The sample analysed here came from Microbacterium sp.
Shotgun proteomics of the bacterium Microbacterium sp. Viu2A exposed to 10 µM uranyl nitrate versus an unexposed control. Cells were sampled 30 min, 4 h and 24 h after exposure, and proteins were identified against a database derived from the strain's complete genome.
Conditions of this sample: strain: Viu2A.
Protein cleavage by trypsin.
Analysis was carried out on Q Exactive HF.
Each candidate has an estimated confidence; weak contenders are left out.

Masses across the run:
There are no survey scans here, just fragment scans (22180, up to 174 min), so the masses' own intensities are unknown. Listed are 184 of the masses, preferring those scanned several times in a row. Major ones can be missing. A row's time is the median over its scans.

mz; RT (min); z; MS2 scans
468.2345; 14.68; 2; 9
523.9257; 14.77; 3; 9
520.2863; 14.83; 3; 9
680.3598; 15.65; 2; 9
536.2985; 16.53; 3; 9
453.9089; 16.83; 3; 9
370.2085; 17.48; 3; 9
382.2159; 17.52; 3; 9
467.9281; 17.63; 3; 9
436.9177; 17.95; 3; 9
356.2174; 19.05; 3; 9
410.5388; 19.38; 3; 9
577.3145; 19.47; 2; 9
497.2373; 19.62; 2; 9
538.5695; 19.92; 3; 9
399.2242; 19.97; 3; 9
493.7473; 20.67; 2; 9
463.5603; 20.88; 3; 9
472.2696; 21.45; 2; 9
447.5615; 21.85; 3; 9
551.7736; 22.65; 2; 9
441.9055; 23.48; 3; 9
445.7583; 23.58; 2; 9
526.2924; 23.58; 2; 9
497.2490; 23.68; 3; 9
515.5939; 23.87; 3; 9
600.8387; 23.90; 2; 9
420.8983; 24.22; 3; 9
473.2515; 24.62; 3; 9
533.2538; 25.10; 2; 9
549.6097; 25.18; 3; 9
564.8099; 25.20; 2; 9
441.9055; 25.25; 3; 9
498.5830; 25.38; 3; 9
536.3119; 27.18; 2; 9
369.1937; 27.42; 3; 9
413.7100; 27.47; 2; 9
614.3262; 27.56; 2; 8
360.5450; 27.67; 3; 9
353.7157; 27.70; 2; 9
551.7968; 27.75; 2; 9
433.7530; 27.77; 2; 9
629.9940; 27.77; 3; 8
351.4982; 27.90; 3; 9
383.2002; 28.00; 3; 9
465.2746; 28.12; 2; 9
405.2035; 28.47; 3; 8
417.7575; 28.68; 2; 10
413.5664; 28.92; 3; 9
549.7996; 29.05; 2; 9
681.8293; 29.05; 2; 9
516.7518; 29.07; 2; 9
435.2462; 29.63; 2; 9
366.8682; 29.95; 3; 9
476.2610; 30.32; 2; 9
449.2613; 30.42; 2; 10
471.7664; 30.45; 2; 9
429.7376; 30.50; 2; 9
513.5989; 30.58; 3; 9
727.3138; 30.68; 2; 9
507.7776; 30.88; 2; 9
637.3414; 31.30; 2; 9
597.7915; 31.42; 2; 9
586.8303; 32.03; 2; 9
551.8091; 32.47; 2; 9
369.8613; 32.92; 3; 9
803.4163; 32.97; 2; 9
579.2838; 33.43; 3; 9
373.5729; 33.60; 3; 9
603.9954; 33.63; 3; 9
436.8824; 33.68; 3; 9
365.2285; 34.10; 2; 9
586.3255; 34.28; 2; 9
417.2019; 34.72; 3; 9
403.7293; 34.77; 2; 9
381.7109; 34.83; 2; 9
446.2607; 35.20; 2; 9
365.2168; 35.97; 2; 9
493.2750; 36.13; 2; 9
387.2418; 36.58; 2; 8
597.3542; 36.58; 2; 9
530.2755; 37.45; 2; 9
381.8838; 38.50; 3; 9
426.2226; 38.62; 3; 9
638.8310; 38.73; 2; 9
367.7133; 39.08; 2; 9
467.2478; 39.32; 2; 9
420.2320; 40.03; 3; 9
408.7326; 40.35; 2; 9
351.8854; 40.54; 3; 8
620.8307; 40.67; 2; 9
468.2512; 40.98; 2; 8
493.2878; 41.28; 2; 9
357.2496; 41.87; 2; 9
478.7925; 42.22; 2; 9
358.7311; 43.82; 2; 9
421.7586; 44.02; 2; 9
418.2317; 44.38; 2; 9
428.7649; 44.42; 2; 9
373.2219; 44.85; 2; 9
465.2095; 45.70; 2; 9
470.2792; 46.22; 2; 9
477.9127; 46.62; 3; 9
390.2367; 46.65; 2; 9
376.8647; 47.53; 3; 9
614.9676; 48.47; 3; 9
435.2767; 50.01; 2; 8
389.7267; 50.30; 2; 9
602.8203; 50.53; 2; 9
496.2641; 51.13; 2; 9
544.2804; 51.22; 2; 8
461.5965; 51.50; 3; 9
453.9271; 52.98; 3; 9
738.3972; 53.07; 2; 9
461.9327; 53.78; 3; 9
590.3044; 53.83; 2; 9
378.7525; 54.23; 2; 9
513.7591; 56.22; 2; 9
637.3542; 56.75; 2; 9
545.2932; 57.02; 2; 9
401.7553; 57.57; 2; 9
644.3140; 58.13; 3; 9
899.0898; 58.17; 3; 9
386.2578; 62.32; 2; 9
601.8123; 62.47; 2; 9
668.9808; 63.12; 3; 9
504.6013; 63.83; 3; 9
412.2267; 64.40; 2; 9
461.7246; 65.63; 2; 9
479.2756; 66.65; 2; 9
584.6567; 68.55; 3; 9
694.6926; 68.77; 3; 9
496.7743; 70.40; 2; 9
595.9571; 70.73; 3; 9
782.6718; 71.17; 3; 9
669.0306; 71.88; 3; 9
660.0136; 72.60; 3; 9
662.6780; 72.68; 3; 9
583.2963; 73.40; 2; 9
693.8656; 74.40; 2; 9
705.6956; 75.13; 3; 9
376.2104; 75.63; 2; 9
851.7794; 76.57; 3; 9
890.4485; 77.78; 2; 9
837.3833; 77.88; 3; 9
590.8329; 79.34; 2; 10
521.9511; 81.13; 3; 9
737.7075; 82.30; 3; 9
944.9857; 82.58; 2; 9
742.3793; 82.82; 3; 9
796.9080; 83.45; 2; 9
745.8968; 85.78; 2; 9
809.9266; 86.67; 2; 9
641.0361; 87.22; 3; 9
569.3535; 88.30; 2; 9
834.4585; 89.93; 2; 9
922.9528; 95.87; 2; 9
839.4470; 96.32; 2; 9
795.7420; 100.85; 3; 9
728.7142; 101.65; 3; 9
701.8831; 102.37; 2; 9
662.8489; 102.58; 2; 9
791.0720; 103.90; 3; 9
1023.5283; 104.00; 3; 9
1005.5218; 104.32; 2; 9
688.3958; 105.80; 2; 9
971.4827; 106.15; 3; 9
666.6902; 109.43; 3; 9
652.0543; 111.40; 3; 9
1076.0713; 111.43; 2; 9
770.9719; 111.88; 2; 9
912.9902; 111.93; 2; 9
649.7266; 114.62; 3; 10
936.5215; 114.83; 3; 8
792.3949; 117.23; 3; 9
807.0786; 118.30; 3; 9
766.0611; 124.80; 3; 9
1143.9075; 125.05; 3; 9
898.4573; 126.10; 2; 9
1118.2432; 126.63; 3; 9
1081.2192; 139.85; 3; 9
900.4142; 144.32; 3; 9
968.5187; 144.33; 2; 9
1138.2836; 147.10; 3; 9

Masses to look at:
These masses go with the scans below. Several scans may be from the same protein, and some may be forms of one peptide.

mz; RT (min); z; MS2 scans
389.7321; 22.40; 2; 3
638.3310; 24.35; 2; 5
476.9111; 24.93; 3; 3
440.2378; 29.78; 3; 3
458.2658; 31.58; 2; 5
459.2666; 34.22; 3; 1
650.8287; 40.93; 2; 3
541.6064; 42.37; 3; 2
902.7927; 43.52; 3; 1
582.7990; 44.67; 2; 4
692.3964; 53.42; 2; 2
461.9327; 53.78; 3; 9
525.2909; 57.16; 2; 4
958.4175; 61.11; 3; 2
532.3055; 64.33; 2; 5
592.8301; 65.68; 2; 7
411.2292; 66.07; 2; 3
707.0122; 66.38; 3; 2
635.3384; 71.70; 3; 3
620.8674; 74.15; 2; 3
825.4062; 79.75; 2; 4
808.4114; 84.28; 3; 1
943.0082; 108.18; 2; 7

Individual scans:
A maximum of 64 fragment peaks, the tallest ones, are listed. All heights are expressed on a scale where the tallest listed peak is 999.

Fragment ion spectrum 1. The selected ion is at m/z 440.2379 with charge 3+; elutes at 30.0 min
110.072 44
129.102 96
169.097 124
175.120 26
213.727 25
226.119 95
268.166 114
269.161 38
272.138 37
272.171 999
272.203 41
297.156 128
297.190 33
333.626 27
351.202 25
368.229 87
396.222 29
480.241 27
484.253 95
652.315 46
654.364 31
Peak annotations:
y1: 175.120
y2: 272.171
y3-NH3: 368.229
Best candidate: MSQRSRTSLPR 0.35 or anything else 0.65

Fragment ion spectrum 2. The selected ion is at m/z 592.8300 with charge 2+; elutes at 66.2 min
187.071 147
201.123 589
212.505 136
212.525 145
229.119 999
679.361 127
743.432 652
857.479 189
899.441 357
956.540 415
Peak annotations:
y7: 743.432
y8: 857.479
y9: 956.540
b2: 229.119
a2: 201.123
Best candidate: VEVNPLTGIDK 0.90

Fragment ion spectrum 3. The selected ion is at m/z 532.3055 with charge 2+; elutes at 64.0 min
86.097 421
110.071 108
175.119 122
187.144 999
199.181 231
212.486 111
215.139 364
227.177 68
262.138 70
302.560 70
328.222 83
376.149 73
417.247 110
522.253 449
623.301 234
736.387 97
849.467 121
Peak annotations:
y2: 262.138
y4: 522.253
y5: 623.301
y6: 736.387
y7: 849.467
b2: 215.139
b3: 328.222
a2: 187.144
PYD internal: 376.149
imm(L/I): 86.097
Best candidate: TLIITPYDK 0.99

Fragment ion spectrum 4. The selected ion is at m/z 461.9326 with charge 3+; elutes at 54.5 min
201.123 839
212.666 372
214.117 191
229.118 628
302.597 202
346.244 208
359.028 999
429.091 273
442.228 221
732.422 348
Peak annotations:
y3: 346.244
y7: 732.422
b2: 229.118
b4: 442.228
a2: 201.123
VN internal: 214.117
Best candidate: VEVNPLTGIDKAK 0.90

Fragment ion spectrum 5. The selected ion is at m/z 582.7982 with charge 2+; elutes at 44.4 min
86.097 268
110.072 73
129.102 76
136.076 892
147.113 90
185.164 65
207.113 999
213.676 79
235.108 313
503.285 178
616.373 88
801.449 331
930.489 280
Peak annotations:
y1: 147.113
y4: 503.285
y5: 616.373
y7: 801.449
y8: 930.489
b2: 235.108
y1-H2O: 129.102
a2: 207.113
imm(L/I): 86.097
imm(Y): 136.076
Best candidate: AYEGQIDQLK 0.99

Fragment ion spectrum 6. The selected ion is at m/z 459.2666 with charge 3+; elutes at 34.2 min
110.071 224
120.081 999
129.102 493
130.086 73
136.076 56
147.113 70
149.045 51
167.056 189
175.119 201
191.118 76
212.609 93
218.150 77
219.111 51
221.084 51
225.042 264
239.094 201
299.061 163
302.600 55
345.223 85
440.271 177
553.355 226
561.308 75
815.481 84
Peak annotations:
y1: 147.113
y3: 440.271
y4: 553.355
y6: 815.481
b2: 219.111
b5: 561.308
y1-H2O: 129.102
y1-NH3: 130.086
a2: 191.118
imm(H): 110.071
imm(F): 120.081
imm(Y): 136.076
Best candidate: FADKVYVIHRK 0.99

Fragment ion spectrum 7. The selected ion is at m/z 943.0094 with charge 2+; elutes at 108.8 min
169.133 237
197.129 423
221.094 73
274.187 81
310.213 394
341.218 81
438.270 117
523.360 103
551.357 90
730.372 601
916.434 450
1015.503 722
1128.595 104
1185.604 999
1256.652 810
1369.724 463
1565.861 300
Peak annotations:
y2: 274.187
y6: 730.372
y8: 916.434
y9: 1015.503
y10: 1128.595
y11: 1185.604
y12: 1256.652
y13: 1369.724
y15: 1565.861
b2: 221.094
VP-CO internal: 169.133
VP internal: 197.129
PVL internal: 310.213
VLAG internal: 341.218
PVLAG internal: 438.270
PVLAGI internal: 551.357
Best candidate: YGVPVLAGIVADTPEEVR 0.99

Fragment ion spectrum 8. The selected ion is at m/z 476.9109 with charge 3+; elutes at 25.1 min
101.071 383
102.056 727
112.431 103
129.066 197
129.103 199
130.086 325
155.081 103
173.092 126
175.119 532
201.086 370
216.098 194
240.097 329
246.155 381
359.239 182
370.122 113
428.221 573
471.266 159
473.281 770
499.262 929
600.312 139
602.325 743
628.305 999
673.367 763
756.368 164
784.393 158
Peak annotations:
y1: 175.119
y2: 246.155
y3: 359.239
y4: 473.281
y5: 602.325
y6: 673.367
b4: 428.221
b5: 499.262
b6: 628.305
b7: 756.368
y7-NH3: 784.393
a5: 471.266
a6: 600.312
AE-CO internal: 173.092
AE internal: 201.086
imm(Q): 101.071
imm(E): 102.056
Best candidate: ARAEAEQAENLAR 0.99

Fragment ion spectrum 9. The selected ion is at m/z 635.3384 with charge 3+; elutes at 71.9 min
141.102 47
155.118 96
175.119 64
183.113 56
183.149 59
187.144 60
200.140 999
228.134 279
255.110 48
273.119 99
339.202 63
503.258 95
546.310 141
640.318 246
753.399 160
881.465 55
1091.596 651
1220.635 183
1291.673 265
Peak annotations:
y1: 175.119
y5: 503.258
y6: 640.318
y7: 753.399
y8: 881.465
y10: 1091.596
y11: 1220.635
y12: 1291.673
b2: 228.134
y2-NH3: 273.119
a2: 200.140
PLQ internal: 339.202
Best candidate: NIGNTIAEPLQIHGVGDR 0.99

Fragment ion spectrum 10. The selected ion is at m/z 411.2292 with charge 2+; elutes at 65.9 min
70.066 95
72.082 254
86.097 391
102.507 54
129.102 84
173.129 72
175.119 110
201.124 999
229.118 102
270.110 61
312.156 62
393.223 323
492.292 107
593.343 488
Peak annotations:
y1: 175.119
y3: 393.223
y4: 492.292
y5: 593.343
b2: 229.118
b3-H2O: 312.156
a2: 201.124
imm(V): 72.082
imm(L/I): 86.097
Best candidate: DLTVAFR 0.98

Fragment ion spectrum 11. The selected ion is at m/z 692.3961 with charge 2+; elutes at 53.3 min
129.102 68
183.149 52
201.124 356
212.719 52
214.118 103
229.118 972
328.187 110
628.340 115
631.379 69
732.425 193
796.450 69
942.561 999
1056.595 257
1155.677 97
Against scan 2, the neutral mass is about 199.13 Da heavier. Shared peaks include that scan's b2. Shifted by that mass: that scan's y7 to 942.561 (y9 here), y8 to 1056.595 (y10 here), y9 to 1155.677 (y11 here).
Peak annotations:
y6: 631.379
y7: 732.425
y9: 942.561
y10: 1056.595
y11: 1155.677
b2: 229.118
b3: 328.187
y1-H2O: 129.102
a2: 201.124
VN internal: 214.118
Best candidate: VEVNPLTGIDKAK 0.90

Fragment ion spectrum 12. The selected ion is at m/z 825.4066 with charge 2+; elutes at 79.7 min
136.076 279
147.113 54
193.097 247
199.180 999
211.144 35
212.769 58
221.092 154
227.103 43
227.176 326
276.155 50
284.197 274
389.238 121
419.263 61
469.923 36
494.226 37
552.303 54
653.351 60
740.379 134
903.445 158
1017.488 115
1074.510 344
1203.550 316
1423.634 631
Peak annotations:
y1: 147.113
y2: 276.155
y3: 389.238
y4: 552.303
y5: 653.351
y6: 740.379
y7: 903.445
y8: 1017.488
y9: 1074.510
y10: 1203.550
y12: 1423.634
b2: 227.176
b3: 284.197
a2: 199.180
GY-CO internal: 193.097
GY internal: 221.092
imm(Y): 136.076
Best candidate: LIGYEGNYSTYLEK 0.99

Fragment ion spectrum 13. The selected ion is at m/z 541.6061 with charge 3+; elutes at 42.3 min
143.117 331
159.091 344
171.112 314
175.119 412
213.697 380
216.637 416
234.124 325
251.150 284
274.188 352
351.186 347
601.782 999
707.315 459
Peak annotations:
y1: 175.119
y3 2+: 216.637
y6 2+: 351.186
y10 2+: 601.782
b2: 171.112
a2: 143.117
LH internal: 251.150
imm(W): 159.091
Best candidate: VALHWEGEPGDTRR 0.90

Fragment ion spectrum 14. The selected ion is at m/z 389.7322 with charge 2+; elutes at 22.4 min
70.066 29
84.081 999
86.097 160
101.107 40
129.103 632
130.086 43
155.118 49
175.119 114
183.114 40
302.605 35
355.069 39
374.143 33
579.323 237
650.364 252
Peak annotations:
y1: 175.119
y5: 579.323
y6: 650.364
b2-NH3: 183.114
a1: 101.107
imm(K-NH3): 84.081
imm(L/I): 86.097
Best candidate: KAGFLSR 0.99

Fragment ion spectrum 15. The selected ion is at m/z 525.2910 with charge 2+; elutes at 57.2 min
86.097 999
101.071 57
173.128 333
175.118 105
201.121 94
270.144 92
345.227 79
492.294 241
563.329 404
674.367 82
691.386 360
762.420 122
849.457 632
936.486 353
Peak annotations:
y1: 175.118
y3: 345.227
y4: 492.294
y5: 563.329
y6: 691.386
y7: 762.420
y8: 849.457
y9: 936.486
b2: 201.121
y6-NH3: 674.367
b3-H2O: 270.144
a2: 173.128
imm(L/I): 86.097
imm(Q): 101.071
Best candidate: LSSAQAFGLR 0.99

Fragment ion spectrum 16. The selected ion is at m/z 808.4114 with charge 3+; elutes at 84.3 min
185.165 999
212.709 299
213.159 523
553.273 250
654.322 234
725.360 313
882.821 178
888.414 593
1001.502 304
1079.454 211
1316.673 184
Peak annotations:
y5: 553.273
y6: 654.322
y7: 725.360
y8: 888.414
y9: 1001.502
b2: 213.159
a2: 185.165
Best candidate: VILGSGAEHETQSLIYATGSAYR 0.90

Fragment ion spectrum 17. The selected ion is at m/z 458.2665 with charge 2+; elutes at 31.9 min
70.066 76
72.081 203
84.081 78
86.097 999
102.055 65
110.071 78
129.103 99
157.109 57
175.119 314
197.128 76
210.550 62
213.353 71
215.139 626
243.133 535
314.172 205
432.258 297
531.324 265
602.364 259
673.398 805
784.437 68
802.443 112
Peak annotations:
y1: 175.119
y4: 432.258
y5: 531.324
y6: 602.364
y7: 673.398
y8: 802.443
b2: 243.133
b3: 314.172
y1-H2O: 157.109
y8-H2O: 784.437
a2: 215.139
imm(V): 72.081
imm(L/I): 86.097
imm(E): 102.055
Best candidate: LEAAVGTVR 0.99

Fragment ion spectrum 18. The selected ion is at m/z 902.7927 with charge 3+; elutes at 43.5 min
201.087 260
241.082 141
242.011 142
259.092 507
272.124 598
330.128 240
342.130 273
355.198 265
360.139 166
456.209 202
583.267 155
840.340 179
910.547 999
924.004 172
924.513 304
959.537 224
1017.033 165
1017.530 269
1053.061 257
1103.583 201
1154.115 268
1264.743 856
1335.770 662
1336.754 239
Peak annotations:
y9: 910.547
y12: 1264.743
y13: 1335.770
y18 2+: 924.004
y19 2+: 959.537
y20 2+: 1017.033
b3: 272.124
AE internal: 201.087
EE-H2O internal: 241.082
EE internal: 259.092
AEE internal: 330.128
EET-H2O internal: 342.130
PEK internal: 355.198
EET internal: 360.139
y18 2+ M+1: 924.513
y20 2+ M+1: 1017.530
Best candidate: AAEETTADAPVEADAPEKPAPLSAAKR 0.90

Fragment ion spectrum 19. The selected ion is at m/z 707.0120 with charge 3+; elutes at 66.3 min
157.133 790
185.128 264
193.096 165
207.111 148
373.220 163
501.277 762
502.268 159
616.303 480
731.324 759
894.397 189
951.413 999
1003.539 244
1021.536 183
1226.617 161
Peak annotations:
y3: 373.220
y5: 501.277
y6: 616.303
y7: 731.324
y8: 894.397
y9: 951.413
b2: 185.128
b12: 1021.536
b12-H2O: 1003.539
b12-H2O 2+: 502.268
a2: 157.133
Best candidate: AIATAGHGIAASFGYDDGATPR 0.90

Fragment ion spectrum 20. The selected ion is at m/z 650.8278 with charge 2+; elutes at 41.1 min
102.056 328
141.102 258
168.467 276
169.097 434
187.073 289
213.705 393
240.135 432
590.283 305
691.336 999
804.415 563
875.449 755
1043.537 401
Peak annotations:
y5: 590.283
y6: 691.336
y7: 804.415
y8: 875.449
y10: 1043.537
PA-CO internal: 141.102
PA internal: 169.097
imm(E): 102.056
Best candidate: AGEPAALTEATNR 0.90

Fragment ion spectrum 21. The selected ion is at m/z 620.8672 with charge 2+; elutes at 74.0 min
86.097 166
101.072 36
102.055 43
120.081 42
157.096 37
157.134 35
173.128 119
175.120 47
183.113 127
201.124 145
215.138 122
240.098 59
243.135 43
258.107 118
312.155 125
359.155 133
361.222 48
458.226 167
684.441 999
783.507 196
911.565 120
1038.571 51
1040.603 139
Peak annotations:
y1: 175.120
y3: 361.222
y6: 684.441
y7: 783.507
y8: 911.565
y9: 1040.603
b2: 201.124
b4: 458.226
b2-H2O: 183.113
b3-H2O: 312.155
a2: 173.128
EQ-H2O internal: 240.098
EQ internal: 258.107
TEQ internal: 359.155
imm(L/I): 86.097
imm(Q): 101.072
imm(E): 102.055
Best candidate: VTEQVPLLSVR 0.99

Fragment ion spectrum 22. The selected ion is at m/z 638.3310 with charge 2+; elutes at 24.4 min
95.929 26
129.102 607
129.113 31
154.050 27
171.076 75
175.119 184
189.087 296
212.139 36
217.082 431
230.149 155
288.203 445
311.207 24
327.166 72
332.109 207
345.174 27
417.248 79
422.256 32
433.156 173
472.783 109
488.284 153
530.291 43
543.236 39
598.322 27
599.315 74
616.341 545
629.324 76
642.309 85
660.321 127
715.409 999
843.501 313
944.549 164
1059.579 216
Peak annotations:
y1: 175.119
y2: 288.203
y3: 417.248
y4: 488.284
y5: 616.341
y6: 715.409
y7: 843.501
y7 2+: 422.256
y8: 944.549
y8 2+: 472.783
y9: 1059.579
y9 2+: 530.291
b2: 217.082
b3: 332.109
b4: 433.156
b6: 660.321
y5-NH3: 599.315
b5-H2O: 543.236
b6-H2O: 642.309
a2: 189.087
p-H2O 2+: 629.324
TK-H2O internal: 212.139
TK internal: 230.149
DTK-H2O internal: 327.166
DTK internal: 345.174
imm(R): 129.113
Best candidate: SEDTKVQAELR 0.99

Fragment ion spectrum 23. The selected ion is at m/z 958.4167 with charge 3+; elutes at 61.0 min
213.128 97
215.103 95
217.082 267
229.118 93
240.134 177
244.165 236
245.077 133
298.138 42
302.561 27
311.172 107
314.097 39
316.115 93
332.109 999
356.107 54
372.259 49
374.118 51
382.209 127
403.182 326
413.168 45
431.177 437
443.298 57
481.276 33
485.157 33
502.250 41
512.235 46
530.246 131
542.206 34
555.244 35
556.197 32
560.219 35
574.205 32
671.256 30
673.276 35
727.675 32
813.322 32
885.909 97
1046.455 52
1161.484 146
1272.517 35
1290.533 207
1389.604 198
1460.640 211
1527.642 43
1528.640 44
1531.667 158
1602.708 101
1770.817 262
Peak annotations:
y2: 244.165
y3: 372.259
y4: 443.298
y9: 1046.455
y10: 1161.484
y11: 1290.533
y12: 1389.604
y13: 1460.640
y14: 1531.667
y15: 1602.708
y17: 1770.817
y17 2+: 885.909
b2: 217.082
b3: 332.109
b4: 431.177
b5: 530.246
y11-H2O: 1272.517
b3-H2O: 314.097
b4-H2O: 413.168
b5-H2O: 512.235
a4: 403.182
a5: 502.250
DV internal: 215.103
VE internal: 229.118
APA internal: 240.134
ED internal: 245.077
EAP internal: 298.138
APAA internal: 311.172
DEA internal: 316.115
EED-H2O internal: 356.107
EED internal: 374.118
PAAAA internal: 382.209
PAAAAV internal: 481.276
Best candidate: SEDVVEEDEAPAAAAVEDDEDEDAKPK 0.99

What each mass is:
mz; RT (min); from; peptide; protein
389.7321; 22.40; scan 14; KAGFLSR; rpsI
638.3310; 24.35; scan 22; SEDTKVQAELR; rplY
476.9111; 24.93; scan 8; ARAEAEQAENLAR; Flotillin (A0A4Y4BDU8)
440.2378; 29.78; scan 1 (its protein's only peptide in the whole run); MSQRSRTSLPR (only a guess); Putrescine importer PuuP (A0A147FAU9), if the peptide is right (rests on one peptide)
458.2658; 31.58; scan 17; LEAAVGTVR; DNA starvation/stationary phase protection protein (A0AAD3X3Y5)
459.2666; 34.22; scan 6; FADKVYVIHRK; trxB
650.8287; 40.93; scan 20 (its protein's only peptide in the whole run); AGEPAALTEATNR; Lysophospholipid acyltransferase family protein (A0AAJ5SGR9) (rests on one peptide)
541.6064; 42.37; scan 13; VALHWEGEPGDTRR; acsA
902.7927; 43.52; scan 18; AAEETTADAPVEADAPEKPAPLSAAKR; RNA polymerase sigma factor (A0ACD4BAZ8)
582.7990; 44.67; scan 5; AYEGQIDQLK; RNA helicase (A0AAD3X5I7)
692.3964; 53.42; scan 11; VEVNPLTGIDKAK; sucC
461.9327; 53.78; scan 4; VEVNPLTGIDKAK; sucC
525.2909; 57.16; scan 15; LSSAQAFGLR; ABC transporter ATP-binding protein (A0ACD4B2I8)
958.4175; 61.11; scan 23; SEDVVEEDEAPAAAAVEDDEDEDAKPK; RNA polymerase sigma factor (A0ACD4BAZ8)
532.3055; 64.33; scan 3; TLIITPYDK; frr
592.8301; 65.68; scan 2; VEVNPLTGIDK; sucC
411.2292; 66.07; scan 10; DLTVAFR; ABC transporter ATP-binding protein (A0ACD4B2I8)
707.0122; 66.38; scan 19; AIATAGHGIAASFGYDDGATPR; Isocitrate lyase/phosphoenolpyruvate mutase family protein (A0AAJ5SH37)
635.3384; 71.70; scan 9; NIGNTIAEPLQIHGVGDR; ABC transporter ATP-binding protein (A0ACD4B2I8)
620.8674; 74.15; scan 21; VTEQVPLLSVR; ABC transporter ATP-binding protein (A0ACD4B2I8)
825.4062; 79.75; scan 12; LIGYEGNYSTYLEK; ettA
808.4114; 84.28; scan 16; VILGSGAEHETQSLIYATGSAYR; trxB
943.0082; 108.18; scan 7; YGVPVLAGIVADTPEEVR; sucC

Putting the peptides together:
- Scans 2, 4, 7 and 11: 3 peptides of Succinate--CoA ligase [ADP-forming] subunit beta (sucC, A0AAD3X1V0, Microbacterium maritypicum). These scans cover residues 15-32 and 139-151 of its 388 residues.
- Scans 6 and 16: 2 peptides of Thioredoxin reductase (trxB, A0AAD3X076, Microbacterium maritypicum). These scans cover residues 93-115 and 165-175 of its 326 residues.
- Scans 9, 10, 15 and 21: 4 peptides of ABC transporter ATP-binding protein (NMQ05_11845, A0ACD4B2I8, Microbacterium maritypicum). These scans cover residues 5-22, 371-380 and 399-416 of its 557 residues.
- Scans 18 and 23: 2 peptides of RNA polymerase sigma factor (NMQ05_08380, A0ACD4BAZ8, Microbacterium maritypicum). These scans cover residues 14-40 and 53-79 of its 412 residues.